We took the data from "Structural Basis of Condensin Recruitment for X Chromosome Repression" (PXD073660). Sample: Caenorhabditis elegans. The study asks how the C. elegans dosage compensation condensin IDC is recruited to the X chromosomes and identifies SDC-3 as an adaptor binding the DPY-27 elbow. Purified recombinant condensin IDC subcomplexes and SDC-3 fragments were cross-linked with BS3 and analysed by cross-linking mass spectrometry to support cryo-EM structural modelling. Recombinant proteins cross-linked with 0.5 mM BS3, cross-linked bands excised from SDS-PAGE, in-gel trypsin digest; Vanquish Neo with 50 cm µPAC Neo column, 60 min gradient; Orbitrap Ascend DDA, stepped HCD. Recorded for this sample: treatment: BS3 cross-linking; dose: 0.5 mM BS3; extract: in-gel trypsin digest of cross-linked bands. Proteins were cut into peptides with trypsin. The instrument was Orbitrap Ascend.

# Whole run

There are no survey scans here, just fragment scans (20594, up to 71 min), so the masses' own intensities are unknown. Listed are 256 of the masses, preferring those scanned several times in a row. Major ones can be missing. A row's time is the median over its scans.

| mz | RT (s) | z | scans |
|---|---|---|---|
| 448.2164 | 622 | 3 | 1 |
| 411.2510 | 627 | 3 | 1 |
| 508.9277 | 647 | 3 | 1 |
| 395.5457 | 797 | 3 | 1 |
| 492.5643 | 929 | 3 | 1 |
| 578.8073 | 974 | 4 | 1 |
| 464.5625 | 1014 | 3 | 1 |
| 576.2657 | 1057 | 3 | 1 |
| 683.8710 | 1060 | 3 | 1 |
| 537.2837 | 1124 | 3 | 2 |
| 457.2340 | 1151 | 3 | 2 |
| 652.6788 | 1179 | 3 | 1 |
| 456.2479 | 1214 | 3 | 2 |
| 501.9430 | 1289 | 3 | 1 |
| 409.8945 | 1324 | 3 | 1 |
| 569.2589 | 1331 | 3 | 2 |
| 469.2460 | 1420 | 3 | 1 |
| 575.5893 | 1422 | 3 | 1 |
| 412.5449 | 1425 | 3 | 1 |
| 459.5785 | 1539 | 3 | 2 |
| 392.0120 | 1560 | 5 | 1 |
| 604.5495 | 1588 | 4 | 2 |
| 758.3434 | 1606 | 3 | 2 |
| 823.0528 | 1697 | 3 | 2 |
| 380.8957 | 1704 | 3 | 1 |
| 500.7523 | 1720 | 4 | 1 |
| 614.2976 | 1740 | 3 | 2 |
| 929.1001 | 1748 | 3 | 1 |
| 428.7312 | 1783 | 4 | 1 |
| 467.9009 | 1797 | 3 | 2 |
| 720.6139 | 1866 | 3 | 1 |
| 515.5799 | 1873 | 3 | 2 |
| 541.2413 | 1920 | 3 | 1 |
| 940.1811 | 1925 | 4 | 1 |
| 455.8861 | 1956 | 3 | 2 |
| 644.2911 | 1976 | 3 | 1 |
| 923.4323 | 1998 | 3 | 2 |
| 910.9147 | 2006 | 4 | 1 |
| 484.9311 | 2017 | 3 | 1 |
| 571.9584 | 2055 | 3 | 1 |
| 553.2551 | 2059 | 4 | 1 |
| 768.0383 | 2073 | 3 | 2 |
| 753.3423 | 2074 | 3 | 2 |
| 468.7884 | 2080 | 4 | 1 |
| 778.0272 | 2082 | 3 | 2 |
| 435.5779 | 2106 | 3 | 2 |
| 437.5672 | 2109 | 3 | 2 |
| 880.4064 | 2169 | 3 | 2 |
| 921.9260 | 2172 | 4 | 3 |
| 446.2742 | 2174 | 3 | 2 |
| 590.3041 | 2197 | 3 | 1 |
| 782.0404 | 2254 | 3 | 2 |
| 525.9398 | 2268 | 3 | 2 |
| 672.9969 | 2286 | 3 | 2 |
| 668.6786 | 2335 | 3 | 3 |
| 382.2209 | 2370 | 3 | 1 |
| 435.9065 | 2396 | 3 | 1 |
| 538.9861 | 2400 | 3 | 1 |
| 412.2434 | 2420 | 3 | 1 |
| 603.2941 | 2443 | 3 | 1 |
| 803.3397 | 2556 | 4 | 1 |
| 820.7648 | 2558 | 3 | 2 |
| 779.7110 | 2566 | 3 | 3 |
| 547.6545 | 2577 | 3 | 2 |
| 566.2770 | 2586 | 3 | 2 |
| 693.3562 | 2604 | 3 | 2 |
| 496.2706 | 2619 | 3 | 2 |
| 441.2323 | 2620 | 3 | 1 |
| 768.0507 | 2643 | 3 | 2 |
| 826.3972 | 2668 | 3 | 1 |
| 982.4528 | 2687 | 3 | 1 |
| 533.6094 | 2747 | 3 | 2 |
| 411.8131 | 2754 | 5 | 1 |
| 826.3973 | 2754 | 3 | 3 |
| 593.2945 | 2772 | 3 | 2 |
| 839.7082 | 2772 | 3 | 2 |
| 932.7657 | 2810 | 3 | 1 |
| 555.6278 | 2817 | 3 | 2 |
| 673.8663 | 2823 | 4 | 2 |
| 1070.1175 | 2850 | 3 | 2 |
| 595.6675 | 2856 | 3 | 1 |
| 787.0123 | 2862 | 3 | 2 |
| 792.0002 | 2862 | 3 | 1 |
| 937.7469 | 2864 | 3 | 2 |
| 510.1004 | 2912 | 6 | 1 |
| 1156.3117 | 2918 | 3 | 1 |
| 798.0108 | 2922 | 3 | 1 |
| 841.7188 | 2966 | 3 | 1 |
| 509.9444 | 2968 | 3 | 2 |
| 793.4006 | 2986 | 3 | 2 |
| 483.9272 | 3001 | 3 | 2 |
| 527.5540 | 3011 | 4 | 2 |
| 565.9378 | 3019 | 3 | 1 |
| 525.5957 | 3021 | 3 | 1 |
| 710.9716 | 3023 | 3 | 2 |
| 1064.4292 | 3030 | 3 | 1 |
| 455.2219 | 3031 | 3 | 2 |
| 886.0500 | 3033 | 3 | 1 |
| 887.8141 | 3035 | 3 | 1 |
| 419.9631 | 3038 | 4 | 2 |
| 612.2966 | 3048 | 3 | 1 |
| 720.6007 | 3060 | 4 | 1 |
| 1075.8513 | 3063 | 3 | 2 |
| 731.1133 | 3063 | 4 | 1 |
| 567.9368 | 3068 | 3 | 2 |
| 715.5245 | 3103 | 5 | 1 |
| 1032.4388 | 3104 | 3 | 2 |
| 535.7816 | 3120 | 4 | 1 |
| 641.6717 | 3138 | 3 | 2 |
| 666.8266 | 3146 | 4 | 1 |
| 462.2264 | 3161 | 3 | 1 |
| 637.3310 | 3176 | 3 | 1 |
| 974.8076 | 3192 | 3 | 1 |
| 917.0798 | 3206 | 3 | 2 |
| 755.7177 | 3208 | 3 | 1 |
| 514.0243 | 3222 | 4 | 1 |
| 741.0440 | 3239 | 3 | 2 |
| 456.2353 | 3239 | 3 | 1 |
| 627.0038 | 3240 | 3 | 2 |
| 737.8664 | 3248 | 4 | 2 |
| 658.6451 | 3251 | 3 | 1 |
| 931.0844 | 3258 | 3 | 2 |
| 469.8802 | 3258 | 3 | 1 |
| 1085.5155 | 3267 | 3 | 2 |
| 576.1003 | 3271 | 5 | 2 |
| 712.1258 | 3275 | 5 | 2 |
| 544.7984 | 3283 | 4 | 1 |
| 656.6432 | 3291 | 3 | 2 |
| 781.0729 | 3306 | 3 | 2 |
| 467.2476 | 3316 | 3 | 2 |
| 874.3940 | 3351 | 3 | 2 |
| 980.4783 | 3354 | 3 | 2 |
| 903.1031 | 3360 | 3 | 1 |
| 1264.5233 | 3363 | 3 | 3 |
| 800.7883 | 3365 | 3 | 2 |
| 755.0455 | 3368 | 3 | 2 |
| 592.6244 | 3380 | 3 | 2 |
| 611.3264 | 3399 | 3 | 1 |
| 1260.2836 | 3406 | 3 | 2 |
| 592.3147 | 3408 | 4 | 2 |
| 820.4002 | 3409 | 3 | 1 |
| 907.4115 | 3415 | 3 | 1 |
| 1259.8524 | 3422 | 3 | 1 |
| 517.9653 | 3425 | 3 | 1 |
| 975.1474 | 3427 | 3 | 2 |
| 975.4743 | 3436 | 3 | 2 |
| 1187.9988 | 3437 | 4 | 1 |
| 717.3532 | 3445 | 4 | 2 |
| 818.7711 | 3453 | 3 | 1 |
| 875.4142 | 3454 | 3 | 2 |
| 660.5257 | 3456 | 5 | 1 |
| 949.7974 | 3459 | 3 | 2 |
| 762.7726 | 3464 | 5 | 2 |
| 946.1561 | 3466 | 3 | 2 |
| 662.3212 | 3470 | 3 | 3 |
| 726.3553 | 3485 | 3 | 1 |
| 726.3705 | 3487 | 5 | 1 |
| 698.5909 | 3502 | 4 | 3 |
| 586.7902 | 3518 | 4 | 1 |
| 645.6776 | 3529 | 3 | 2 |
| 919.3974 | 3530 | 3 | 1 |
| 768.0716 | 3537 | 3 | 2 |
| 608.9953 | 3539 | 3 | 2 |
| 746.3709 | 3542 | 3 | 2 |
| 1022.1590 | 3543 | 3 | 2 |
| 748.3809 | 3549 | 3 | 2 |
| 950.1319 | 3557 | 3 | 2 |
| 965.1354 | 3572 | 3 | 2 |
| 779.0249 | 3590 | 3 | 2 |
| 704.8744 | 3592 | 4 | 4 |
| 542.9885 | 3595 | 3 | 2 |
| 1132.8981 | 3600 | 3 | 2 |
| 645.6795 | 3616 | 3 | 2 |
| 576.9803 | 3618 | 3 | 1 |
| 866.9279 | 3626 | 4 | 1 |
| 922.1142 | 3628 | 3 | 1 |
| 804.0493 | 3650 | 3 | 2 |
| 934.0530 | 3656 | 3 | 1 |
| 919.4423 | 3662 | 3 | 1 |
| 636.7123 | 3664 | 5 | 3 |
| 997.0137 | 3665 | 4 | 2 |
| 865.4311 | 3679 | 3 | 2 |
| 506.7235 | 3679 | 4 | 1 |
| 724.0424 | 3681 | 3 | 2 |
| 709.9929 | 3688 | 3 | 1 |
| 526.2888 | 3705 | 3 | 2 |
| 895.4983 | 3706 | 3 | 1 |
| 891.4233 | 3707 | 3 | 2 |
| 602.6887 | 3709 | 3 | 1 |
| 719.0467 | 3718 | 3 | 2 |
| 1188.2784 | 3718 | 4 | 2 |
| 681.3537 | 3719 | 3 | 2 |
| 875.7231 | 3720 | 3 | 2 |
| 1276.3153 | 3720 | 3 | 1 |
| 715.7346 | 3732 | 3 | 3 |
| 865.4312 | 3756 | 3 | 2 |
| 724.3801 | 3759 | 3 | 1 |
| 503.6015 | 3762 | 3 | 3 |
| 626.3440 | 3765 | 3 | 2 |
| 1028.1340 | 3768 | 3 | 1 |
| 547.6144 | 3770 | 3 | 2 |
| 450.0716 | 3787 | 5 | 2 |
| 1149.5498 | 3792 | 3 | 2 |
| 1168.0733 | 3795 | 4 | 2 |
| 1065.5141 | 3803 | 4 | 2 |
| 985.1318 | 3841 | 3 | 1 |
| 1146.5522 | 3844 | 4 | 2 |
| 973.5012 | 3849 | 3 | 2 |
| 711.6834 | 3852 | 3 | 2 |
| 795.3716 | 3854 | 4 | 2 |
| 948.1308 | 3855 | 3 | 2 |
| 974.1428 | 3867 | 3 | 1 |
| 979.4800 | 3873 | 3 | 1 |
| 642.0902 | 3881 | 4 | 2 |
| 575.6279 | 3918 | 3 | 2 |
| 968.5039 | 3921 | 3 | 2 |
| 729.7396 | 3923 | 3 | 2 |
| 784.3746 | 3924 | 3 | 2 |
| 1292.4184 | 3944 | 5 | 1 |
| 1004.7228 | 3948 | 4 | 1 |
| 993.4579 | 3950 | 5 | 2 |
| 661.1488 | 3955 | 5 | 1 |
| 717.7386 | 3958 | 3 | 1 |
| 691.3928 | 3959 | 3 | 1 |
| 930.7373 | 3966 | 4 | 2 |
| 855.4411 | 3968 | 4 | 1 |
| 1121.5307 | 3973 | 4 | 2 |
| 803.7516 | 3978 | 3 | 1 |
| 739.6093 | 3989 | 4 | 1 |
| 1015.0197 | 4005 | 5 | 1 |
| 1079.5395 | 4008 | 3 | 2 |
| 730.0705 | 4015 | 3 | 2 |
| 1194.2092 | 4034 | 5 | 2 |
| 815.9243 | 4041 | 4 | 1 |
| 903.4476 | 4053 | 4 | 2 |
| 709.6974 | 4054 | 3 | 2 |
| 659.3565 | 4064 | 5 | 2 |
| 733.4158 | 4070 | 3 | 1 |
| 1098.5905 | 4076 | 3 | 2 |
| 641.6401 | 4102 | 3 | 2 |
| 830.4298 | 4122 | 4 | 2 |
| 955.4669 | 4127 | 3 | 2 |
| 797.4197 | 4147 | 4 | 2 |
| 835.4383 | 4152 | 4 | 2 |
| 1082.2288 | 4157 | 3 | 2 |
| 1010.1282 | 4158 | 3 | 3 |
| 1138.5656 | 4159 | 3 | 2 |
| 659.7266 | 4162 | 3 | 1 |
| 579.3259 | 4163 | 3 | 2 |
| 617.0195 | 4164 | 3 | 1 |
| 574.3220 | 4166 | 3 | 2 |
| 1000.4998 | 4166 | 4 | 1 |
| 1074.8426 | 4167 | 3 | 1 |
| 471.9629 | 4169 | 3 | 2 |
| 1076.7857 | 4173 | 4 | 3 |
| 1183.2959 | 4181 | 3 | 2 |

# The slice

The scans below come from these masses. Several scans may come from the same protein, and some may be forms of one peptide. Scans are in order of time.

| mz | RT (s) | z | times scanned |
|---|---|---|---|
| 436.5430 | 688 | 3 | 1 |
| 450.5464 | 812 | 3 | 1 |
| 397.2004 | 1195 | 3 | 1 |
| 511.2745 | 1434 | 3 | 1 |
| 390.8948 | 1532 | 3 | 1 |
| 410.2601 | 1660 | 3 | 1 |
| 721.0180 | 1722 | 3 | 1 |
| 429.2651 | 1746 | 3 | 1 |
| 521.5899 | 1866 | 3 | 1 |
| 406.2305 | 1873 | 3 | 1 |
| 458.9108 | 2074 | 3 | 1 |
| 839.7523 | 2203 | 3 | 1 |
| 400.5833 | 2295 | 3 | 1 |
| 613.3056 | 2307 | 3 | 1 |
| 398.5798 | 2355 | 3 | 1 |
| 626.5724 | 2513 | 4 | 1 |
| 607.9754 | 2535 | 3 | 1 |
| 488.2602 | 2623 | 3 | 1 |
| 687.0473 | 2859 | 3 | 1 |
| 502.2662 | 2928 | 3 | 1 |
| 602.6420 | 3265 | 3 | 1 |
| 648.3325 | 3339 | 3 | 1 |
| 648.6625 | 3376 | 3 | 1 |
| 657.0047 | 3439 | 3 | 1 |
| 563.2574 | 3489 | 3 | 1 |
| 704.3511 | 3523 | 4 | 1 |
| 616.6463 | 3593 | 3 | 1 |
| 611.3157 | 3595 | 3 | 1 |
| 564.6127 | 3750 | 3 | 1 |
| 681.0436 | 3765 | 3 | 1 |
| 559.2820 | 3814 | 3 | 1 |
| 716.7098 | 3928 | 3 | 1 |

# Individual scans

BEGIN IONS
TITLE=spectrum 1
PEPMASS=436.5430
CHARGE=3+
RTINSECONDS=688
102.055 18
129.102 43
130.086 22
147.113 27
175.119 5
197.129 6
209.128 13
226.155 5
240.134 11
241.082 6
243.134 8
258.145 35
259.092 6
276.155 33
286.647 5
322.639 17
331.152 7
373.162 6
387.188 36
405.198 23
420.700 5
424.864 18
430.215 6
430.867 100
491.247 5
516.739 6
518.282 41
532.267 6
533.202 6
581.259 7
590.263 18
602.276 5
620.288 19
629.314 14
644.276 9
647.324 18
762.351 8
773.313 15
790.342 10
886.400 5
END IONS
Peak identities: 430.867 is precursor-NH3^3; 129.102 is b2^2; 518.282 is y4; 387.188 is y3-H2O; 258.145 is y2-H2O; 276.155 is y2; 147.113 is y1; 405.198 is y3; 130.086 is y1-NH3; 647.324 is y5; 102.055 is imm(E); 590.263 is y9^2; 322.639 is b5-NH3^2; 773.313 is b6-NH3; 629.314 is y5-H2O; 790.342 is b6; 644.276 is b5-NH3; 762.351 is y6; 243.134 is int(EL); 331.152 is b5^2; 581.259 is b9^2; 241.082 is int(EE-H2O); 373.162 is y6-NH3^2; 533.202 is int(KEC[Carbamidomethyl]D); 259.092 is int(EE); 516.739 is b8^2; 886.400 is b7-NH3
Candidate sequences:
* KKEC[Carbamidomethyl]DELEEK - 99%
From: Mitotic chromosome and X-chromosome-associated protein mix-1 (mix-1, Q09591)

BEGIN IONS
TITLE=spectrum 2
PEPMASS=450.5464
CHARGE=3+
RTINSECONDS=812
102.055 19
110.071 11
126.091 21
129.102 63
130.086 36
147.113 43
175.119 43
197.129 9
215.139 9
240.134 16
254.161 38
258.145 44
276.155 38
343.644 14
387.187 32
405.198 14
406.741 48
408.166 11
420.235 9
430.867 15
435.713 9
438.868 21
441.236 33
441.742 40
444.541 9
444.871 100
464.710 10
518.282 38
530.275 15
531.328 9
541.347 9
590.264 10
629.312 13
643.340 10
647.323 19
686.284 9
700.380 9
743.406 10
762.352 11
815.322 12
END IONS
Compared with scan 1, the neutral mass is about 42.01 Da heavier. The peaks in common include that scan's y1, y2, y3, y4, y5, y6 and y9^2.
Peak identities: 444.871 is precursor-NH3^3; 129.102 is y1-H2O; 258.145 is y2-H2O; 147.113 is y1; 276.155 is y2; 518.282 is y4; 130.086 is y1-NH3; 387.187 is y3-H2O; 647.323 is y5; 102.055 is imm(E); 343.644 is b5-NH3^2; 405.198 is y3; 629.312 is y5-H2O; 815.322 is b6-NH3; 762.352 is y6; 408.166 is b6-NH3^2; 464.710 is b7-NH3^2; 590.264 is y9^2; 444.541 is precursor-H2O^3; 686.284 is b5-NH3
Candidate sequences:
* [Acetyl]-KKEC[Carbamidomethyl]DELEEK - 85%
* other - 15%
From: Mitotic chromosome and X-chromosome-associated protein mix-1 (mix-1, Q09591)

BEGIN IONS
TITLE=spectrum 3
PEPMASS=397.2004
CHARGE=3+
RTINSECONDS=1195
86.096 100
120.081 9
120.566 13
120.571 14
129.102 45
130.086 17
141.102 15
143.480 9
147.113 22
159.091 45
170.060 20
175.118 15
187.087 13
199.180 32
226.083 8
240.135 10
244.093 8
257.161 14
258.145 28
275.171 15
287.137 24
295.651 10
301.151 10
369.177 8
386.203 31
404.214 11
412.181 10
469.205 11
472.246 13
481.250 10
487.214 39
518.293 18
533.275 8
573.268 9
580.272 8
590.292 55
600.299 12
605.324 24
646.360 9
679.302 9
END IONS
Peak identities: 86.096 is imm(L/I); 590.292 is y4; 129.102 is y1-H2O; 159.091 is imm(W); 487.214 is b4; 386.203 is y3-H2O; 258.145 is y2-NH3; 287.137 is y4-NH3^2; 147.113 is y1; 130.086 is y1-NH3; 275.171 is y2; 257.161 is y2-H2O; 600.299 is b5; 404.214 is y3; 469.205 is b4-H2O; 301.151 is b2; 412.181 is b3-H2O; 295.651 is y4^2; 573.268 is y4-NH3
Candidate sequences:
* [Carbamidomethyl]-KDEGIWEQK - 60%
* KD[Carbamidomethyl]EGIWEQK - 10%
* K[Carbamidomethyl]DEGIWEQK - 5%
* other - 25%
From: Mitotic chromosome and X-chromosome-associated protein mix-1 (mix-1, Q09591), if the peptide is right

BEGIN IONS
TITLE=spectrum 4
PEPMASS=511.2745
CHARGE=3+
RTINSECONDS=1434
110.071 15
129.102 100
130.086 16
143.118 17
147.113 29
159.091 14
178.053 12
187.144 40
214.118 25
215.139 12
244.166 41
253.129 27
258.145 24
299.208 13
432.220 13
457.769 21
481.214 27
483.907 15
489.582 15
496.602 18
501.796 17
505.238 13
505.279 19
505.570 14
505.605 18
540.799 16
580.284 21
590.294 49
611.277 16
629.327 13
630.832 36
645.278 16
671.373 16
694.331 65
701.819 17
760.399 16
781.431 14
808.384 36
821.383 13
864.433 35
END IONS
Peak identities: 129.102 is y1-H2O; 590.294 is y4; 187.144 is a2; 147.113 is y1; 258.145 is y2-NH3; 505.605 is precursor-NH3^3; 130.086 is y1-NH3; 760.399 is y6; 159.091 is imm(W); 629.327 is b10^2; 215.139 is b2
Candidate sequences:
* TIK[Carbamidomethyl]KDEGIWEQK - 10%
* TIKK[Carbamidomethyl]DEGIWEQK - 10%
* TIKKDE[Carbamidomethyl]GIWEQK - 5%
* TIKKD[Carbamidomethyl]EGIWEQK - 5%
* other - 70%
From: Mitotic chromosome and X-chromosome-associated protein mix-1 (mix-1, Q09591), if the peptide is right

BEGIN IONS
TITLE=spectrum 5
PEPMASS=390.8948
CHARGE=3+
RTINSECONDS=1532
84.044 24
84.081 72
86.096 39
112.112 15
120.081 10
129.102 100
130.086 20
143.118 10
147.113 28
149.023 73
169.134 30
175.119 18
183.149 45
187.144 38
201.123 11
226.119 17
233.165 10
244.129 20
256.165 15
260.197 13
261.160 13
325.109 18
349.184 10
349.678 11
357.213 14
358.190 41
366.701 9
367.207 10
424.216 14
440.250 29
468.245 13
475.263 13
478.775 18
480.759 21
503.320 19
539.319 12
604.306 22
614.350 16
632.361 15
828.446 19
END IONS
Peak identities: 129.102 is y1-H2O; 84.081 is imm(K-NH3); 86.096 is imm(L/I); 187.144 is a2; 440.250 is b4; 147.113 is y1; 84.044 is imm(E-H2O); 130.086 is y1-NH3; 828.446 is y7; 503.320 is y4; 478.775 is y8^2; 614.350 is y5-H2O; 632.361 is y5; 357.213 is y6-H2O^2; 261.160 is b5-H2O^2; 260.197 is y2; 539.319 is b5
Candidate sequences:
* TLKD[Dehydrated]VEDKIK - 75%
* TLKDVE[Dehydrated]DKIK - 5%
* other - 20%
From: Mitotic chromosome and X-chromosome-associated protein mix-1 (mix-1, Q09591)

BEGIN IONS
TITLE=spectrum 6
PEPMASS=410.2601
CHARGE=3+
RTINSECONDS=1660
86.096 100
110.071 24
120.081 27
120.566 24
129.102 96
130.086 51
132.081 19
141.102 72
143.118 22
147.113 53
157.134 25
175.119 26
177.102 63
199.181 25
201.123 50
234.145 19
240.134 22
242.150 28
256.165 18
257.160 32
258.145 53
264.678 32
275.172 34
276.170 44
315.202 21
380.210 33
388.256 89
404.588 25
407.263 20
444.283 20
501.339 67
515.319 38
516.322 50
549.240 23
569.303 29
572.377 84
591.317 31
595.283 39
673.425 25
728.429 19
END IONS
Peak identities: 86.096 is imm(L/I); 129.102 is y1-H2O; 388.256 is y3; 572.377 is y5; 501.339 is y4; 258.145 is y2-NH3; 147.113 is y1; 130.086 is y1-NH3; 275.172 is y2; 257.160 is y2-H2O; 404.588 is precursor-NH3^3; 673.425 is y6; 728.429 is b6
Candidate sequences:
* KK[Carbamidomethyl]ELTALLQK - 30%
* K[Carbamidomethyl]KELTALLQK - 20%
* KKE[Carbamidomethyl]LTALLQK - 10%
* [Carbamidomethyl]-KKELTALLQK - 10%
* other - 30%
From: Mitotic chromosome and X-chromosome-associated protein mix-1 (mix-1, Q09591), if the peptide is right

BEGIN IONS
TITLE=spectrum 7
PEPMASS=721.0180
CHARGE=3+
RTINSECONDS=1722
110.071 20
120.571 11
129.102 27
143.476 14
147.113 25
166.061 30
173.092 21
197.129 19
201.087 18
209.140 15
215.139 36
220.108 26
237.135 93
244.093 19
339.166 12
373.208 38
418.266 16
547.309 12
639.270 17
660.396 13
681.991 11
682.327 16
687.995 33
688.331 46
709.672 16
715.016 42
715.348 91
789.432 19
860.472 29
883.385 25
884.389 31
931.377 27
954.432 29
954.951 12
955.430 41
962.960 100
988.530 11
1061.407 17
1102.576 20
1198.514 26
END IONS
Peak identities: 962.960 is y16^2; 237.135 is b2; 715.348 is precursor-NH3^3; 688.331 is y17^3 iso1; 715.016 is precursor-H2O^3; 687.995 is y17^3; 860.472 is y8; 129.102 is y1-H2O; 931.377 is b7; 147.113 is y1; 173.092 is int(AT); 1102.576 is y10; 110.071 is imm(H); 789.432 is y7; 201.087 is int(AE); 639.270 is b5; 418.266 is y4; 209.140 is a2; 660.396 is y6; 547.309 is y5; 988.530 is y9
Candidate sequences:
* VHSE[Carbamidomethyl]EYEKNQAEIEATVK - 35%
* VHSEE[Carbamidomethyl]YEKNQAEIEATVK - 35%
* other - 30%
From: Mitotic chromosome and X-chromosome-associated protein mix-1 (mix-1, Q09591), if the peptide is right

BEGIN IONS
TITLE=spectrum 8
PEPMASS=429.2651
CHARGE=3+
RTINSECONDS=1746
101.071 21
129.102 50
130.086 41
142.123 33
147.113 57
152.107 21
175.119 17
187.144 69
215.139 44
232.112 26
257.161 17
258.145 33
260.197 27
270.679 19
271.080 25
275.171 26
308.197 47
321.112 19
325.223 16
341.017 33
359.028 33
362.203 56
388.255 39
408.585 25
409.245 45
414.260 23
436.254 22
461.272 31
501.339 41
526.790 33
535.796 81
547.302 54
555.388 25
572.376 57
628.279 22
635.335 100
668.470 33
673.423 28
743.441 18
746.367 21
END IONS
Peak identities: 147.113 is y1; 572.376 is y5; 129.102 is y1-H2O; 215.139 is a1; 501.339 is y4; 130.086 is y1-NH3; 388.255 is y3; 258.145 is y2-NH3; 673.423 is y6; 275.171 is y2; 101.071 is imm(Q); 257.161 is y2-H2O
Candidate sequences:
* K[Glutaryl]KELTALLQK - 60%
* KK[Glutaryl]ELTALLQK - 25%
* other - 15%
From: Mitotic chromosome and X-chromosome-associated protein mix-1 (mix-1, Q09591)

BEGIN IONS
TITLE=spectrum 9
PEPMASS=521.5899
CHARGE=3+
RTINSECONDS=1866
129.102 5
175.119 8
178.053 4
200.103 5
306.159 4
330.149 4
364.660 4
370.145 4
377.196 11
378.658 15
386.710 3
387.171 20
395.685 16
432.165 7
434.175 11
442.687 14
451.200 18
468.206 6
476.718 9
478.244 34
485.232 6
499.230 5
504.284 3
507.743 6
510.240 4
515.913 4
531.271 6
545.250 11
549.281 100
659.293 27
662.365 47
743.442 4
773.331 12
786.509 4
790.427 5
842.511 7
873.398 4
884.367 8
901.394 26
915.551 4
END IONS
Peak identities: 549.281 is y5; 662.365 is y6; 478.244 is y4; 659.293 is b5; 901.394 is b7; 387.171 is b6^2; 451.200 is b7^2; 378.658 is b6-NH3^2; 442.687 is b7-NH3^2; 773.331 is b6; 377.196 is y3; 545.250 is b4; 175.119 is y1; 884.367 is b7-NH3; 432.165 is b3; 507.743 is b8^2; 531.271 is y5-H2O; 499.230 is b8-NH3^2; 790.427 is y7; 515.913 is precursor-NH3^3; 330.149 is b5^2; 306.159 is y2; 873.398 is a7; 386.710 is y7-H2O^2
Candidate sequences:
* C[Carbamidomethyl]RDLNNQLATAMR - 99%
From: Mitotic chromosome and X-chromosome-associated protein mix-1 (mix-1, Q09591)

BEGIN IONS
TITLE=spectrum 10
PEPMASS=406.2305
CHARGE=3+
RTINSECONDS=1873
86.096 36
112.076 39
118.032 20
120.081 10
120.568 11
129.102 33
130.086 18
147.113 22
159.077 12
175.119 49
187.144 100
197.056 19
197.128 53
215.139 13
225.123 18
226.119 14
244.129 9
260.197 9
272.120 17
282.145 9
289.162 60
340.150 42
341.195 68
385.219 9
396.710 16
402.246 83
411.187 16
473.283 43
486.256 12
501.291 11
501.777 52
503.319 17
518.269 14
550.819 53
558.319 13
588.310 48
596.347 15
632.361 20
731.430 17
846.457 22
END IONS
Peak identities: 187.144 is a2; 197.128 is b2-H2O; 501.777 is y8^2; 86.096 is imm(L/I); 129.102 is y1-H2O; 147.113 is y1; 846.457 is y7; 632.361 is y5; 130.086 is y1-NH3; 731.430 is y6; 503.319 is y4; 215.139 is b2; 558.319 is y9^2; 486.256 is b4; 260.197 is y2
Candidate sequences:
* TLK[Formyl]DVEDKIK - 90%
From: Mitotic chromosome and X-chromosome-associated protein mix-1 (mix-1, Q09591)

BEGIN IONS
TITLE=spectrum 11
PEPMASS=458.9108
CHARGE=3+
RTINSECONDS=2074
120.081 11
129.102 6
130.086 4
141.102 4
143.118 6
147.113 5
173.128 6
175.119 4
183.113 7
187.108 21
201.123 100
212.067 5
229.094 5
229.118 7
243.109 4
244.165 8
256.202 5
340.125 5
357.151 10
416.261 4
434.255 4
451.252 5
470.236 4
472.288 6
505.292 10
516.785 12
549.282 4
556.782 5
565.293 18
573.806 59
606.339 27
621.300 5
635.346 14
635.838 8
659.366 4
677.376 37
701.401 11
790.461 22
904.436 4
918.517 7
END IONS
Peak identities: 201.123 is a2; 573.806 is y10^2; 677.376 is y6; 606.339 is y5; 790.461 is y7; 565.293 is y10-NH3^2; 516.785 is y9^2; 357.151 is int(NNQ); 505.292 is y4; 918.517 is y8; 229.118 is b2; 129.102 is y1-H2O; 451.252 is y8-NH3^2; 229.094 is int(NN); 147.113 is y1; 659.366 is y6-H2O; 434.255 is y3; 243.109 is int(NQ); 470.236 is int(LNNQ); 130.086 is y1-NH3
Candidate sequences:
* DLNNQLATAMRK - 99%
From: Mitotic chromosome and X-chromosome-associated protein mix-1 (mix-1, Q09591)

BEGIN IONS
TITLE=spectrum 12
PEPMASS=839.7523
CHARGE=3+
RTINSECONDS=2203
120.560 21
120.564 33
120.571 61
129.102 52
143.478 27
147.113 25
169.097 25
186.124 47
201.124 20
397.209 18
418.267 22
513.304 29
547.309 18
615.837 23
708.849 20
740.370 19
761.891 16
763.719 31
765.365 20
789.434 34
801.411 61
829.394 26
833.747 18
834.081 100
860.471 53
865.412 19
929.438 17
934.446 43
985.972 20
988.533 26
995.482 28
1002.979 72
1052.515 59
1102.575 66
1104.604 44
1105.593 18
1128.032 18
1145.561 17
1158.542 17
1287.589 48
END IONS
Peak identities: 834.081 is precursor-NH3^3; 1002.979 is y17^2; 1102.575 is y10; 801.411 is y20^3; 1052.515 is y18^2; 860.471 is y8; 129.102 is y1-H2O; 1287.589 is b10; 934.446 is y16^2; 789.434 is y7; 763.719 is y19^3; 513.304 is b4; 995.482 is b8; 829.394 is b13^2; 988.533 is y9; 147.113 is y1; 615.837 is y11^2; 418.267 is y4; 765.365 is b12^2; 985.972 is b16^2; 201.124 is a2; 833.747 is precursor-H2O^3; 397.209 is b3-NH3; 547.309 is y5; 1128.032 is b19-NH3^2; 1158.542 is b9; 929.438 is b15^2; 761.891 is y13^2
Candidate sequences:
* DLK[Carbamidomethyl]VHSEEYEKNQAEIEATVK - 50%
* D[Carbamidomethyl]LKVHSEEYEKNQAEIEATVK - 20%
* other - 30%
From: Mitotic chromosome and X-chromosome-associated protein mix-1 (mix-1, Q09591), if the peptide is right

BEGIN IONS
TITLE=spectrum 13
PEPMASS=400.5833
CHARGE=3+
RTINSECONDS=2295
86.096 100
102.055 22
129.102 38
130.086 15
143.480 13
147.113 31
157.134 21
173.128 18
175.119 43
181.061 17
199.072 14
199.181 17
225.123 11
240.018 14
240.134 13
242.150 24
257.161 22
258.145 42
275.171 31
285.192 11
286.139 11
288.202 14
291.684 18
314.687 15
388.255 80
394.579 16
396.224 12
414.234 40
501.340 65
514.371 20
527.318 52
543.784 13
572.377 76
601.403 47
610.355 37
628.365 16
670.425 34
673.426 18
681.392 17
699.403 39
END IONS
Peak identities: 86.096 is imm(L/I); 388.255 is y3; 572.377 is y5; 501.340 is y4; 527.318 is b4; 258.145 is y2-NH3; 414.234 is b3; 699.403 is b6; 129.102 is a1; 610.355 is b5-H2O; 147.113 is y1; 275.171 is y2; 242.150 is int(LQ); 257.161 is y2-H2O; 102.055 is imm(E); 673.426 is y6; 681.392 is b6-H2O; 394.579 is precursor-H2O^3; 628.365 is b5; 130.086 is y1-NH3; 314.687 is b5^2; 396.224 is b3-H2O; 285.192 is b2
Candidate sequences:
* K[Formyl]KELTALLQK - 60%
* KK[Formyl]ELTALLQK - 30%
* other - 10%
From: Mitotic chromosome and X-chromosome-associated protein mix-1 (mix-1, Q09591)

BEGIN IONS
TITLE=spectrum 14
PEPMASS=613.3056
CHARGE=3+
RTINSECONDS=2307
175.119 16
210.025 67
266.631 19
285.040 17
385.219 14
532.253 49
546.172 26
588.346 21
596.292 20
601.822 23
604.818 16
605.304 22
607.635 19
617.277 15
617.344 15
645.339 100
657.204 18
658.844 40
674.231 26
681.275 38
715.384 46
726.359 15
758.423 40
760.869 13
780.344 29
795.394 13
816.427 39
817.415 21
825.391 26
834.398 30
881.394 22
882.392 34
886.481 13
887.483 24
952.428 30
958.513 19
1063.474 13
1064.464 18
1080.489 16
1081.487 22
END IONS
Peak identities: 645.339 is b5; 532.253 is b4; 758.423 is b6; 681.275 is y5; 952.428 is y8; 780.344 is y6; 881.394 is y7; 266.631 is b4^2; 607.635 is precursor-NH3^3; 1080.489 is y9; 617.277 is y5-CH4SO; 617.344 is a5; 385.219 is b3; 886.481 is b7
Candidate sequences:
* REVM[Oxidation]LLQATVEEM[Oxidation]EK - 99%
From: Mitotic chromosome and X-chromosome-associated protein mix-1 (mix-1, Q09591)

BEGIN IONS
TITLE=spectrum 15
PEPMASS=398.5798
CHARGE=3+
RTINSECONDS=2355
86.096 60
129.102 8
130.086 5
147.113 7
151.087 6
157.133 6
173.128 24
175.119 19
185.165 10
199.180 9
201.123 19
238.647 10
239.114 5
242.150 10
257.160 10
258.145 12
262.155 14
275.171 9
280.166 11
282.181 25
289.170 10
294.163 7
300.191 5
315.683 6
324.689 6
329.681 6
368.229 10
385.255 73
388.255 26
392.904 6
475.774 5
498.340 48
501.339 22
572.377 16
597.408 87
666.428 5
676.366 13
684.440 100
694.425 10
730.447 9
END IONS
Peak identities: 86.096 is imm(L/I); 388.255 is y3; 501.339 is y4; 572.377 is y5; 676.366 is b6-NH3; 258.145 is y2-NH3; 257.160 is y2-H2O; 275.171 is y2; 129.102 is b2^2; 147.113 is y1; 392.904 is precursor-NH3^3; 130.086 is y1-NH3
Candidate sequences:
* KKELTALLQK, carrying a sodium ion in place of a proton (+21.982 Da) at an undetermined site - 90%
From: Mitotic chromosome and X-chromosome-associated protein mix-1 (mix-1, Q09591)

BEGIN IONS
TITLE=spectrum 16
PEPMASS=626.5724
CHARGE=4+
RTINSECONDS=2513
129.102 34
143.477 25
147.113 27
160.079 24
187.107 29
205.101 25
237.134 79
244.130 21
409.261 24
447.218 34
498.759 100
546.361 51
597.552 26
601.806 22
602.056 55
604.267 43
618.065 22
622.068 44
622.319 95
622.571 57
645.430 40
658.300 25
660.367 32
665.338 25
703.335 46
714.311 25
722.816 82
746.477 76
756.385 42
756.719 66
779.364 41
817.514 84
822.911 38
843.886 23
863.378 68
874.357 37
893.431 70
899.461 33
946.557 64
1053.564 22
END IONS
Peak identities: 622.319 is precursor-NH3^4; 817.514 is y7; 722.816 is b12^2; 237.134 is b2; 746.477 is y6; 756.719 is y19^3 iso1; 946.557 is y8; 622.571 is precursor-NH3^4 iso1; 602.056 is y20^4 iso1; 546.361 is y4; 622.068 is precursor-H2O^4; 756.385 is y19^3; 779.364 is b13^2; 645.430 is y5; 874.357 is b7; 129.102 is y1-H2O; 147.113 is y1; 714.311 is b12-NH3^2; 658.300 is b11^2; 409.261 is y7^2; 843.886 is b14^2; 601.806 is y20^4
Candidate sequences:
* VHSEEYEKNQAEIEATVK[Carbamidomethyl]TLK - 70%
* other - 30%
From: Mitotic chromosome and X-chromosome-associated protein mix-1 (mix-1, Q09591), if the peptide is right

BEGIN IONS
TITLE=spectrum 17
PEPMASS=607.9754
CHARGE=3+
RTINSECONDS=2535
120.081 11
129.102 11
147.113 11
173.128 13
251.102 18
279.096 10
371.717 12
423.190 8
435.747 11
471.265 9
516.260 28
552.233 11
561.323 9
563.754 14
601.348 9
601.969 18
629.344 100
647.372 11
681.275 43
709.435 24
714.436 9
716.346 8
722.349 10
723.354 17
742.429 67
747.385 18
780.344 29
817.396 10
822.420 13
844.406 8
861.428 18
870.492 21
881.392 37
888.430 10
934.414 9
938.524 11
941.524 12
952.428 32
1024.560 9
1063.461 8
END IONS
Compared with scan 14, the neutral mass is about 15.99 Da lighter. Recurring here: that scan's y5, y6, y7 and y8. Moved by the same mass: that scan's b4 to 516.260, b5 to 629.344, b6 to 742.429, b7 to 870.492.
Peak identities: 629.344 is b5; 742.429 is b6; 681.275 is y5; 881.392 is y7; 952.428 is y8; 780.344 is y6; 516.260 is b4; 870.492 is b7; 601.969 is precursor-H2O^3; 941.524 is b8; 371.717 is b6^2; 552.233 is y4; 129.102 is y1-H2O; 435.747 is b7^2; 147.113 is y1; 888.430 is y8-CH4SO; 817.396 is y7-CH4SO; 714.436 is a6; 601.348 is a5; 934.414 is y8-H2O; 1024.560 is b9-H2O; 471.265 is b8^2; 423.190 is y3; 1063.461 is y9-NH3; 716.346 is y6-CH4SO
Candidate sequences:
* REVMLLQATVEEM[Oxidation]EK - 99%
From: Mitotic chromosome and X-chromosome-associated protein mix-1 (mix-1, Q09591)

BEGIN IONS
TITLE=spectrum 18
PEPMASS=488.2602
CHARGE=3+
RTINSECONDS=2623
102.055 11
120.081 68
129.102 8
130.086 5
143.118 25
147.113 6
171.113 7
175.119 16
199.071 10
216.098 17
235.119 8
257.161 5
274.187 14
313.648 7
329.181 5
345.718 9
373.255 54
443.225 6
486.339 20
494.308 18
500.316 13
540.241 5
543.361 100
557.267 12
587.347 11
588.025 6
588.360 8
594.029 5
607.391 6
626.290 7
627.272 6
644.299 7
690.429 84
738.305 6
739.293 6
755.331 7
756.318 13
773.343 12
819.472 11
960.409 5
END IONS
Peak identities: 543.361 is y5; 690.429 is y6; 120.081 is imm(F); 373.255 is y3; 143.118 is int(GI-CO); 486.339 is y4; 216.098 is b2; 175.119 is y1; 274.187 is y2; 756.318 is b7-NH3; 773.343 is b7; 557.267 is b5; 819.472 is y7; 102.055 is imm(E); 199.071 is b2-NH3; 345.718 is y6^2; 626.290 is b6-H2O; 644.299 is b6; 755.331 is b7-H2O; 171.113 is int(GI); 627.272 is b6-NH3; 443.225 is b4; 540.241 is b5-NH3; 960.409 is b9-NH3; 257.161 is y2-NH3; 329.181 is b3
Candidate sequences:
* TNINNSEFGIVVR - 99%
From: Mitotic chromosome and X-chromosome-associated protein mix-1 (mix-1, Q09591)

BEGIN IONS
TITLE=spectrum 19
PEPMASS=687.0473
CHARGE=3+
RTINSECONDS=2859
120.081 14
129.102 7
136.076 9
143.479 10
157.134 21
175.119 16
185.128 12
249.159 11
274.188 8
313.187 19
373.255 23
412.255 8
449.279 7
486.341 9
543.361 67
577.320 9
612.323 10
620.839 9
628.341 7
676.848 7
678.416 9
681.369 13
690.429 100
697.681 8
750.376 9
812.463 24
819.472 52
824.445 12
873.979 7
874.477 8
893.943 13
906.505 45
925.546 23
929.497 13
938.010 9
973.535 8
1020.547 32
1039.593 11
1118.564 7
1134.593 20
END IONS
Against scan 18, this peptide measures about 596.36 Da heavier. Shared peaks include scan 18's y1, y2, y3, y4, y5, y6 and y7. Shifted by that mass: that scan's b2 to 812.463 (b7 here), b3 to 925.546 (b8 here), b4 to 1039.593 (b9 here).
Peak identities: 690.429 is y6; 543.361 is y5; 819.472 is y7; 906.505 is y8; 1020.547 is y9; 812.463 is b7; 373.255 is y3; 925.546 is b8; 157.134 is a2; 1134.593 is y10; 313.187 is b3; 175.119 is y1; 120.081 is imm(F); 929.497 is y16-NH3^2; 681.369 is y12^2; 185.128 is b2; 824.445 is y14^2; 1039.593 is b9; 612.323 is b11-NH3^2; 486.341 is y4; 620.839 is b11^2; 577.320 is b10^2; 938.010 is y16^2; 750.376 is b13-NH3^2; 874.477 is y15^2 iso1; 973.535 is y17^2; 274.188 is y2; 412.255 is b4; 873.979 is y15^2; 676.848 is b12-NH3^2
Candidate sequences:
* LAQVK[Carbamidomethyl]TNINNSEFGIVVR - 70%
* other - 30%
From: Mitotic chromosome and X-chromosome-associated protein mix-1 (mix-1, Q09591), if the peptide is right

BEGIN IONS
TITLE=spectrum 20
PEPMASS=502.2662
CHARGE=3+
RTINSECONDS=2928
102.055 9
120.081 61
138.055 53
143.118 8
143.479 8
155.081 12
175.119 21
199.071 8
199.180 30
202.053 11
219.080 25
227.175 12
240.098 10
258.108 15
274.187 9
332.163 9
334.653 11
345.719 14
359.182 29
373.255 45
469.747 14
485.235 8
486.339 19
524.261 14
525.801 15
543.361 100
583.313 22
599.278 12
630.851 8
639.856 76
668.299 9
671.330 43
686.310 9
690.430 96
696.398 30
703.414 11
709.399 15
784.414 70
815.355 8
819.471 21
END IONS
Relative to scan 18, this peptide measures about 42.02 Da heavier. Shared peaks include scan 18's y1, y2, y3, y4, y5, y6, y6^2 and y7. Moved by the same mass: that scan's b2 to 258.108, b4 to 485.235, b5 to 599.278, b6 to 686.310, b7 to 815.355.
Peak identities: 543.361 is y5; 690.430 is y6; 120.081 is imm(F); 373.255 is y3; 175.119 is y1; 819.471 is y7; 486.339 is y4; 258.108 is b2; 345.719 is y6^2; 599.278 is b5; 240.098 is b2-H2O; 274.187 is y2; 686.310 is b6; 102.055 is imm(E); 668.299 is b6-H2O; 815.355 is b7; 485.235 is b4
Candidate sequences:
* [Acetyl]-TNINNSEFGIVVR - 90%
From: Mitotic chromosome and X-chromosome-associated protein mix-1 (mix-1, Q09591)

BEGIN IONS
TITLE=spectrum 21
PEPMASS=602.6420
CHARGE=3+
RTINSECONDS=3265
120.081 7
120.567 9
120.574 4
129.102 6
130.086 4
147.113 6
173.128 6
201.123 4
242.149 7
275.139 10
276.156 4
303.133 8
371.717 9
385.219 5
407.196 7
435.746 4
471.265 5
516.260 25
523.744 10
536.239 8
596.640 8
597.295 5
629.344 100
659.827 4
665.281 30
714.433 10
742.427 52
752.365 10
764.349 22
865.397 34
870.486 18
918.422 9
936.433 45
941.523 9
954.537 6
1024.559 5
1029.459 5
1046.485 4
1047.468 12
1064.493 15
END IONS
Compared with scan 17, this peptide measures about 16.00 Da lighter. The peaks in common include scan 17's b5, b6, b6^2, b7, b7^2, b8, b8^2 and y1. Moved by the same mass: scan 17's y3 to 407.196, y4 to 536.239, y5 to 665.281, y6 to 764.349, y7 to 865.397.
Peak identities: 629.344 is b5; 742.427 is b6; 936.433 is y8; 865.397 is y7; 665.281 is y5; 516.260 is b4; 764.349 is y6; 870.486 is b7; 1064.493 is y9; 1047.468 is y9-NH3; 523.744 is y9-H2O^2; 714.433 is a6; 371.717 is b6^2; 918.422 is y8-H2O; 941.523 is b8; 536.239 is y4; 596.640 is precursor-H2O^3; 407.196 is y3; 242.149 is int(LQ); 147.113 is y1; 173.128 is int(TV-CO); 129.102 is y1-H2O; 385.219 is b3; 471.265 is b8^2; 1024.559 is b9-H2O; 201.123 is int(TV); 1046.485 is y9-H2O; 276.156 is y2; 435.746 is b7^2; 130.086 is y1-NH3
Candidate sequences:
* REVMLLQATVEEMEK - 99%
From: Mitotic chromosome and X-chromosome-associated protein mix-1 (mix-1, Q09591)

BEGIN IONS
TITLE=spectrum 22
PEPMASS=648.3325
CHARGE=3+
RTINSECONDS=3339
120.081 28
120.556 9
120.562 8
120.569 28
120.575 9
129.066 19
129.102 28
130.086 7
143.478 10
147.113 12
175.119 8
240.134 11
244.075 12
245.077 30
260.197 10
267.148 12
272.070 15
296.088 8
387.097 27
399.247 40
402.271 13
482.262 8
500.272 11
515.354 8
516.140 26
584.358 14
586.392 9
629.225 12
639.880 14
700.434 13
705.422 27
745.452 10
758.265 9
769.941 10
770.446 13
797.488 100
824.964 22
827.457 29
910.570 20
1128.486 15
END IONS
Peak identities: 797.488 is y8; 399.247 is y8^2; 245.077 is int(DE); 827.457 is y15^2; 129.102 is y1-H2O; 705.422 is y13^2; 387.097 is b3-H2O; 516.140 is b4-H2O; 910.570 is y9; 272.070 is b2-H2O; 1128.486 is b9-H2O; 639.880 is y12-H2O^2; 584.358 is y11^2; 700.434 is y7; 770.446 is y14^2 iso1; 402.271 is y4; 147.113 is y1; 629.225 is b5-H2O; 500.272 is int(LEEK); 769.941 is y14^2; 260.197 is y2; 586.392 is y6; 758.265 is b6-H2O; 515.354 is y5; 130.086 is y1-NH3
Candidate sequences:
* EC[Carbamidomethyl]DELEEKLPNAIAALK - 99%
From: Mitotic chromosome and X-chromosome-associated protein mix-1 (mix-1, Q09591)

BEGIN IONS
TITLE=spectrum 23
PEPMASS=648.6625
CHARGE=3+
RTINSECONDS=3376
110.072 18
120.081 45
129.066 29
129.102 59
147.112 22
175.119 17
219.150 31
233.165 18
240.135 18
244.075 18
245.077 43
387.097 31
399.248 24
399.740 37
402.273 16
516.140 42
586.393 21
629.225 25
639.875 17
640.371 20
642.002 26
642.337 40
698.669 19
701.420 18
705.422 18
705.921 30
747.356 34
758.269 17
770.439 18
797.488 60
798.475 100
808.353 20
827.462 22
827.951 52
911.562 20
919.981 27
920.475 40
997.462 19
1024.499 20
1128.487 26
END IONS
Relative to scan 22, this peptide measures about 0.99 Da heavier. Recurring here: scan 22's y1, y4 and y6. Moved by the same mass, divided by the ion's charge: scan 22's y7 to 701.420, y8 to 798.475, y8^2 to 399.740, y9 to 911.562, y13^2 to 705.921.
Peak identities: 798.475 is y8; 129.102 is y1-H2O; 827.951 is y15^2; 245.077 is int(DE); 516.140 is b4-H2O; 399.740 is y8^2; 387.097 is b3-H2O; 705.921 is y13^2; 1128.487 is b9-H2O; 629.225 is b5-H2O; 147.112 is y1; 586.393 is y6; 911.562 is y9; 640.371 is y12-H2O^2; 701.420 is y7; 770.439 is y14^2; 758.269 is b6-H2O; 402.273 is y4
Candidate sequences:
* EC[Carbamidomethyl]DELEEKLPN[Deamidated]AIAALK - 90%
From: Mitotic chromosome and X-chromosome-associated protein mix-1 (mix-1, Q09591)

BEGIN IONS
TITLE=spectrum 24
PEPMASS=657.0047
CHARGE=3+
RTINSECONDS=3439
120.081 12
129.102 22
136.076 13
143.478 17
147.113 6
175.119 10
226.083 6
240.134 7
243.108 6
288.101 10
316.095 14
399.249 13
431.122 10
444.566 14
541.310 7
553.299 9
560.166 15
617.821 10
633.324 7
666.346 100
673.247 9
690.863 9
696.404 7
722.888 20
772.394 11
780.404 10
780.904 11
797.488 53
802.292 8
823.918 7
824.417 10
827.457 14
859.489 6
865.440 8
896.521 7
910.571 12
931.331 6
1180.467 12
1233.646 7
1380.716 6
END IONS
Against scan 22, the neutral mass is about 26.02 Da heavier. Shared peaks include that scan's y1, y8, y8^2, y9 and y15^2.
Peak identities: 797.488 is y8; 129.102 is y1-H2O; 560.166 is b4; 827.457 is y15^2; 316.095 is b2; 399.249 is y8^2; 910.571 is y9; 288.101 is a2; 431.122 is b3; 673.247 is b5; 802.292 is b6; 931.331 is b7; 147.113 is y1
Candidate sequences:
* [Delta:H(2)C(2)]-EC[Carbamidomethyl]DELEEKLPNAIAALK - 90%
From: Mitotic chromosome and X-chromosome-associated protein mix-1 (mix-1, Q09591)

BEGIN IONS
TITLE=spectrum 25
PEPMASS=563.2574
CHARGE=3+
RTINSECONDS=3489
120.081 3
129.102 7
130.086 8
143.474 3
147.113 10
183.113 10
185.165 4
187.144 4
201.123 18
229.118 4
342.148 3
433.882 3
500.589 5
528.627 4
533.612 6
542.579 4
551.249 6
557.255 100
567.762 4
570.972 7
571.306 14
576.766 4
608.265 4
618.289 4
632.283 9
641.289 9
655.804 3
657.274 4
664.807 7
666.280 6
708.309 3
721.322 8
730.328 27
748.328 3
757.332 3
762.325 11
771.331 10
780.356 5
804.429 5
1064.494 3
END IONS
Peak identities: 557.255 is precursor-H2O^3; 730.328 is y12^2; 201.123 is a2; 147.113 is y1; 721.322 is y12-H2O^2; 130.086 is y1-NH3; 664.807 is y11^2; 129.102 is y1-H2O; 608.265 is y10^2; 229.118 is b2; 655.804 is y11-H2O^2; 342.148 is b3-H2O
Candidate sequences:
* EVMLLQATVEEMEK with a calcium ion in place of two protons (+37.947 Da) (unlocalised) - 40%
* other - 60%
From: Mitotic chromosome and X-chromosome-associated protein mix-1 (mix-1, Q09591), if the peptide is right

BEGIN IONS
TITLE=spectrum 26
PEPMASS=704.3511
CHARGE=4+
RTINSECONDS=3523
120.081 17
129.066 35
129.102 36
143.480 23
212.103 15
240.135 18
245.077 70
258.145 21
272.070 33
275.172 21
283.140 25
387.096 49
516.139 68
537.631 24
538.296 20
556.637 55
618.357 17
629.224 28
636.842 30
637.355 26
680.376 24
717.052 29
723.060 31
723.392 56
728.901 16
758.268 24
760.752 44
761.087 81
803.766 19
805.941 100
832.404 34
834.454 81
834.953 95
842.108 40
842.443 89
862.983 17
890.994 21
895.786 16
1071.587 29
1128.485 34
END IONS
Peak identities: 834.953 is y15^2; 842.443 is y22^3; 761.087 is y20^3; 245.077 is int(DE); 516.139 is b4-H2O; 723.392 is y19^3; 387.096 is b3-H2O; 129.102 is y1-H2O; 1128.485 is b9-H2O; 832.404 is y7; 272.070 is b2-H2O; 629.224 is b5-H2O; 637.355 is y17^3; 283.140 is int(PNA); 758.268 is b6-H2O; 680.376 is y18^3; 275.172 is y2; 258.145 is y2-NH3; 895.786 is y23^3; 212.103 is int(PN)
Candidate sequences:
* EC[Carbamidomethyl]DELEEKLPNAIAALK[Carboxymethyl]DAELEQK - 20%
* EC[Carbamidomethyl]DELEEK[Carboxymethyl]LPNAIAALKDAELEQK - 15%
* other - 65%
From: Mitotic chromosome and X-chromosome-associated protein mix-1 (mix-1, Q09591), if the peptide is right

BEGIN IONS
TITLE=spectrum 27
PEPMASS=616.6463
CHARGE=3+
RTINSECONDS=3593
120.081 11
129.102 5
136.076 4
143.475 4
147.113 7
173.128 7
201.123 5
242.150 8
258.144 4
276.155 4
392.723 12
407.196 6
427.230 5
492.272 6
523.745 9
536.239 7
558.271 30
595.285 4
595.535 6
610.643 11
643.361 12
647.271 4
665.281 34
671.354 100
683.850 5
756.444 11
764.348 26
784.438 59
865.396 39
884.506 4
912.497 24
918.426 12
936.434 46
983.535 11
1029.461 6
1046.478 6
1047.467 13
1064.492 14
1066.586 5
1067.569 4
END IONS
Against scan 21, this peptide measures about 42.01 Da heavier. Recurring here: scan 21's y2, y3, y4, y5, y6, y7, y8 and y9. Shifted by that mass, divided by the ion's charge: scan 21's b3 to 427.230, b4 to 558.271, b5 to 671.354, b6 to 784.438, b6^2 to 392.723.
Peak identities: 671.354 is b5; 784.438 is b6; 936.434 is y8; 865.396 is y7; 665.281 is y5; 558.271 is b4; 764.348 is y6; 912.497 is b7; 1064.492 is y9; 1047.467 is y9-NH3; 918.426 is y8-H2O; 643.361 is a5; 392.723 is b6^2; 610.643 is precursor-H2O^3; 983.535 is b8; 756.444 is a6; 523.745 is y9-H2O^2; 242.150 is int(LQ); 536.239 is y4; 147.113 is y1; 173.128 is int(TV-CO); 407.196 is y3; 1046.478 is y9-H2O; 492.272 is b8^2; 129.102 is y1-H2O; 427.230 is b3; 201.123 is int(TV); 647.271 is y5-H2O; 258.144 is y2-H2O; 276.155 is y2; 884.506 is a7
Candidate sequences:
* [Acetyl]-REVMLLQATVEEMEK - 75%
* other - 25%
From: Mitotic chromosome and X-chromosome-associated protein mix-1 (mix-1, Q09591), if the peptide is right

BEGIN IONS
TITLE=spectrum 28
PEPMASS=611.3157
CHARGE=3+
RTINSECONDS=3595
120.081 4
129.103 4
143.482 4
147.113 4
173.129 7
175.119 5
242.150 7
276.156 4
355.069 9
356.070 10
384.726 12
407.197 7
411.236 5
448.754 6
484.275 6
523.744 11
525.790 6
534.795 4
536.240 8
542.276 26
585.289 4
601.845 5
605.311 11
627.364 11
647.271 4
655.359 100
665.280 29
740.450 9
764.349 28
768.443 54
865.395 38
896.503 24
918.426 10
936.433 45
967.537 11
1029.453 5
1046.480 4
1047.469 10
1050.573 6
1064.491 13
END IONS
Against scan 21, the neutral mass is about 26.02 Da heavier. Shared peaks include scan 21's y2, y3, y4, y5, y6, y7, y8 and y9. Shifted by that mass, divided by the ion's charge: scan 21's b3 to 411.236, b4 to 542.276, b5 to 655.359, b6 to 768.443, b6^2 to 384.726.
Peak identities: 655.359 is b5; 768.443 is b6; 936.433 is y8; 865.395 is y7; 665.280 is y5; 764.349 is y6; 542.276 is b4; 896.503 is b7; 1064.491 is y9; 384.726 is b6^2; 967.537 is b8; 605.311 is precursor-H2O^3; 523.744 is y9-H2O^2; 627.364 is a5; 1047.469 is y9-NH3; 918.426 is y8-H2O; 740.450 is a6; 536.240 is y4; 242.150 is int(LQ); 407.197 is y3; 448.754 is b7^2; 484.275 is b8^2; 1050.573 is b9-H2O; 525.790 is b9-H2O^2; 411.236 is b3; 147.113 is y1; 129.103 is y1-H2O; 1046.480 is y9-H2O; 647.271 is y5-H2O; 276.156 is y2; 534.795 is b9^2
Candidate sequences:
* [Delta:H(2)C(2)]-REVMLLQATVEEMEK - 60%
* other - 40%
From: Mitotic chromosome and X-chromosome-associated protein mix-1 (mix-1, Q09591), if the peptide is right

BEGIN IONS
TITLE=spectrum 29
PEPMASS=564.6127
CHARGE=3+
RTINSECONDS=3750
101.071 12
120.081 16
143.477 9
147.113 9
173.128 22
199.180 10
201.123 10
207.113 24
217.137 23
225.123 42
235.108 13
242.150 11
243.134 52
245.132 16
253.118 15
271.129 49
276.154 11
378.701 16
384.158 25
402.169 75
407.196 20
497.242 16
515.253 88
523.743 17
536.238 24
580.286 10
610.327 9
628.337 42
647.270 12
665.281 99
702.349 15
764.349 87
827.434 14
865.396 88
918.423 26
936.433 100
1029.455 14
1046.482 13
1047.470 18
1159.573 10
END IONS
Compared with scan 21, the neutral mass is about 114.09 Da lighter. The peaks in common include scan 21's y1, y2, y3, y4, y5, y6, y7 and y8. Moved by the same mass: scan 21's b3 to 271.129 (b2 here), b4 to 402.169 (b3 here), b5 to 515.253 (b4 here), b6 to 628.337 (b5 here), b8 to 827.434 (b7 here).
Peak identities: 936.433 is y8; 665.281 is y5; 865.396 is y7; 515.253 is b4; 764.349 is y6; 402.169 is b3; 243.134 is a2; 271.129 is b2; 628.337 is b5; 918.423 is y8-H2O; 384.158 is b3-H2O; 536.238 is y4; 217.137 is int(ML-CO); 173.128 is int(TV-CO); 407.196 is y3; 1047.470 is y9-NH3; 523.743 is y9-H2O^2; 497.242 is b4-H2O; 245.132 is int(ML); 253.118 is b2-H2O; 702.349 is y12-H2O^2; 827.434 is b7; 1046.482 is y9-H2O; 101.071 is imm(Q); 647.270 is y5-H2O; 242.150 is int(LQ); 276.154 is y2; 580.286 is y10-H2O^2; 1159.573 is y10-H2O; 201.123 is int(TV); 147.113 is y1; 610.327 is b5-H2O
Candidate sequences:
* [Acetyl]-EVMLLQATVEEMEK - 85%
* other - 15%
From: Mitotic chromosome and X-chromosome-associated protein mix-1 (mix-1, Q09591)

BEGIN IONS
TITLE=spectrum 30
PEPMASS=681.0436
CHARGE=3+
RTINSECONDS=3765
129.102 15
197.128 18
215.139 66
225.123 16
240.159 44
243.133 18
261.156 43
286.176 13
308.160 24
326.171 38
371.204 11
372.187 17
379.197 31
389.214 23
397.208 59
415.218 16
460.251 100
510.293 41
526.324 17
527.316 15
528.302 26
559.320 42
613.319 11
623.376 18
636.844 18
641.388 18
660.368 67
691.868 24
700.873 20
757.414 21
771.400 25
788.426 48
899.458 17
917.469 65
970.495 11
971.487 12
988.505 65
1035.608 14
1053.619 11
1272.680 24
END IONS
Peak identities: 460.251 is y4; 660.368 is y6; 215.139 is int(LT); 988.505 is y9; 917.469 is y8; 788.426 is y7; 261.156 is y2; 559.320 is y5; 771.400 is y7-NH3; 389.214 is y3; 197.128 is int(LT-H2O); 243.133 is int(EL); 372.187 is y3-NH3; 899.458 is y8-H2O; 415.218 is int(ELTA); 225.123 is int(EL-H2O); 129.102 is y1-H2O; 527.316 is b9^2; 286.176 is int(LTA); 971.487 is y9-NH3; 371.204 is y3-H2O; 970.495 is y9-H2O
Candidate sequences:
* KELTALLQK[Formyl]AEQTVAQNK - 35%
* other - 65%
From: Mitotic chromosome and X-chromosome-associated protein mix-1 (mix-1, Q09591), if the peptide is right

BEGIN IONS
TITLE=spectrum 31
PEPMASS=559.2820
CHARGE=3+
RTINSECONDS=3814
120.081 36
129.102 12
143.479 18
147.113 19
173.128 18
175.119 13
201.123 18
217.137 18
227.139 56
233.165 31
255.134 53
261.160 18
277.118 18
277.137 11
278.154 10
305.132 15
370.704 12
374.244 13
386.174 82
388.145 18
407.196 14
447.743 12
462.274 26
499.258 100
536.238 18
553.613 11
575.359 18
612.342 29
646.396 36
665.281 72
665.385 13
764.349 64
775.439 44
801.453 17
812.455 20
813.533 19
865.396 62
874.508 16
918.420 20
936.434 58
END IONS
Compared with scan 29, this peptide measures about 15.99 Da lighter. The peaks in common include scan 29's y1, y3, y4, y5, y6, y7 and y8. Moved by the same mass: scan 29's b2 to 255.134, b3 to 386.174, b4 to 499.258, b5 to 612.342.
Peak identities: 499.258 is b4; 386.174 is b3; 665.281 is y5; 764.349 is y6; 865.396 is y7; 936.434 is y8; 227.139 is a2; 255.134 is b2; 612.342 is b5; 918.420 is y8-H2O; 147.113 is y1; 201.123 is int(TV); 173.128 is int(TV-CO); 536.238 is y4; 407.196 is y3; 129.102 is y1-H2O
Candidate sequences:
* [Delta:H(2)C(2)]-EVMLLQATVEEMEK - 90%
From: Mitotic chromosome and X-chromosome-associated protein mix-1 (mix-1, Q09591)

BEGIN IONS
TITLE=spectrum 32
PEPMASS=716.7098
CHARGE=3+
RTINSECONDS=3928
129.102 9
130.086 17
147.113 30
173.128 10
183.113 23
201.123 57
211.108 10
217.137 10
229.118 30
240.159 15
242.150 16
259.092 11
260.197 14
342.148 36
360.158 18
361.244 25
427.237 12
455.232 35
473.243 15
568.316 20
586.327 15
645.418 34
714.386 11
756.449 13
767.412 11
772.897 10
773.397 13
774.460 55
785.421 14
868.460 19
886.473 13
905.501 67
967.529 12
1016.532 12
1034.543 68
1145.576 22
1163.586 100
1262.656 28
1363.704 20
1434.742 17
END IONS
Peak identities: 1163.586 is y9; 1034.543 is y8; 905.501 is y7; 201.123 is a2; 774.460 is y6; 342.148 is b3-H2O; 455.232 is b4-H2O; 645.418 is y5; 147.113 is y1; 229.118 is b2; 1262.656 is y10; 1145.576 is y9-H2O; 568.316 is b5-H2O; 1363.704 is y11; 868.460 is b8-H2O; 360.158 is b3; 1434.742 is y12; 130.086 is y1-NH3; 242.150 is int(LQ); 473.243 is b4; 586.327 is b5; 785.421 is b7; 886.473 is b8; 773.397 is y13-NH3^2; 756.449 is y6-H2O; 967.529 is b9-H2O; 1016.532 is y8-H2O; 767.412 is b7-H2O; 714.386 is b6; 259.092 is int(EE); 211.108 is b2-H2O; 772.897 is y13-H2O^2; 129.102 is y1-H2O
Candidate sequences:
* EVMLLQATVEEMEKT[Formyl]IKK - 40%
* EVMLLQATVEEMEKTIK[Formyl]K - 25%
* EVMLLQATVEEMEK[Formyl]TIKK - 25%
* other - 10%
From: Mitotic chromosome and X-chromosome-associated protein mix-1 (mix-1, Q09591)

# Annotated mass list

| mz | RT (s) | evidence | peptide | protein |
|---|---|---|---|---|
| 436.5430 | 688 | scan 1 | KKEC[Carbamidomethyl]DELEEK | mix-1 |
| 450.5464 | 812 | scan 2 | [Acetyl]-KKEC[Carbamidomethyl]DELEEK | mix-1 |
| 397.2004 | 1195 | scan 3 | [Carbamidomethyl]-KDEGIWEQK (uncertain) | mix-1, if the peptide is right |
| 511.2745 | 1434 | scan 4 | TIK[Carbamidomethyl]KDEGIWEQK (only a guess) | mix-1, if the peptide is right |
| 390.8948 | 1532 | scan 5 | TLKD[Dehydrated]VEDKIK (site uncertain) | mix-1 |
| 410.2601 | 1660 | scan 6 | KK[Carbamidomethyl]ELTALLQK (only a guess) | mix-1, if the peptide is right |
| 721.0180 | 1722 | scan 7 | VHSE[Carbamidomethyl]EYEKNQAEIEATVK (only a guess) | mix-1, if the peptide is right |
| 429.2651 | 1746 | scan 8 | K[Glutaryl]KELTALLQK (site uncertain) | mix-1 |
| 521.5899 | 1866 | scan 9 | C[Carbamidomethyl]RDLNNQLATAMR | mix-1 |
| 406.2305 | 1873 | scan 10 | TLK[Formyl]DVEDKIK | mix-1 |
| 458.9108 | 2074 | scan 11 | DLNNQLATAMRK | mix-1 |
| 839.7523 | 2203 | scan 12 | DLK[Carbamidomethyl]VHSEEYEKNQAEIEATVK (only a guess) | mix-1, if the peptide is right |
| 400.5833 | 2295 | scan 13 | K[Formyl]KELTALLQK (site uncertain) | mix-1 |
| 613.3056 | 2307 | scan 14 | REVM[Oxidation]LLQATVEEM[Oxidation]EK | mix-1 |
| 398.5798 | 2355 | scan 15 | KKELTALLQK with a sodium ion in place of a proton (+21.982 Da) (unlocalised) | mix-1 |
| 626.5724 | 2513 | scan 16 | VHSEEYEKNQAEIEATVK[Carbamidomethyl]TLK (uncertain) | mix-1, if the peptide is right |
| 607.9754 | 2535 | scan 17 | REVMLLQATVEEM[Oxidation]EK | mix-1 |
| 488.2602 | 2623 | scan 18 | TNINNSEFGIVVR | mix-1 |
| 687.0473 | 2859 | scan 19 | LAQVK[Carbamidomethyl]TNINNSEFGIVVR (uncertain) | mix-1, if the peptide is right |
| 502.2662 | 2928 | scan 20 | [Acetyl]-TNINNSEFGIVVR | mix-1 |
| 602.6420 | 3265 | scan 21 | REVMLLQATVEEMEK | mix-1 |
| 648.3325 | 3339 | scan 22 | EC[Carbamidomethyl]DELEEKLPNAIAALK | mix-1 |
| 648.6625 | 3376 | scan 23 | EC[Carbamidomethyl]DELEEKLPN[Deamidated]AIAALK | mix-1 |
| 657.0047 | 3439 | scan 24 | [Delta:H(2)C(2)]-EC[Carbamidomethyl]DELEEKLPNAIAALK | mix-1 |
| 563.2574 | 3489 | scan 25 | EVMLLQATVEEMEK with a calcium ion in place of two protons (+37.947 Da); the site is not settled (only a guess) | mix-1, if the peptide is right |
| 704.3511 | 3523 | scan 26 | EC[Carbamidomethyl]DELEEKLPNAIAALK[Carboxymethyl]DAELEQK (only a guess) | mix-1, if the peptide is right |
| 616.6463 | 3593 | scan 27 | [Acetyl]-REVMLLQATVEEMEK (uncertain) | mix-1, if the peptide is right |
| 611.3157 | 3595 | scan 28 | [Delta:H(2)C(2)]-REVMLLQATVEEMEK (uncertain) | mix-1, if the peptide is right |
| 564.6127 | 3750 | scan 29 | [Acetyl]-EVMLLQATVEEMEK | mix-1 |
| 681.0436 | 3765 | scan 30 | KELTALLQK[Formyl]AEQTVAQNK (only a guess) | mix-1, if the peptide is right |
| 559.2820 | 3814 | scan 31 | [Delta:H(2)C(2)]-EVMLLQATVEEMEK | mix-1 |
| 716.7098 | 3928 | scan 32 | EVMLLQATVEEMEKT[Formyl]IKK (site uncertain) | mix-1 |

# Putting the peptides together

- Scans 1, 2, 5, 8, 9, 10, 11, 13, 14, 15, 17, 18, 20, 21, 22, 23, 24, 29, 31 and 32: 10 peptides of Mitotic chromosome and X-chromosome-associated protein mix-1 (mix-1, Q09591). These scans cover residues 727-740, 746-758, 780-789, 806-815, 832-850 and 859-877 of its 1244 residues. Scans 3, 4, 6, 7, 12, 16, 19, 25, 26, 27, 28 and 30 may belong here too.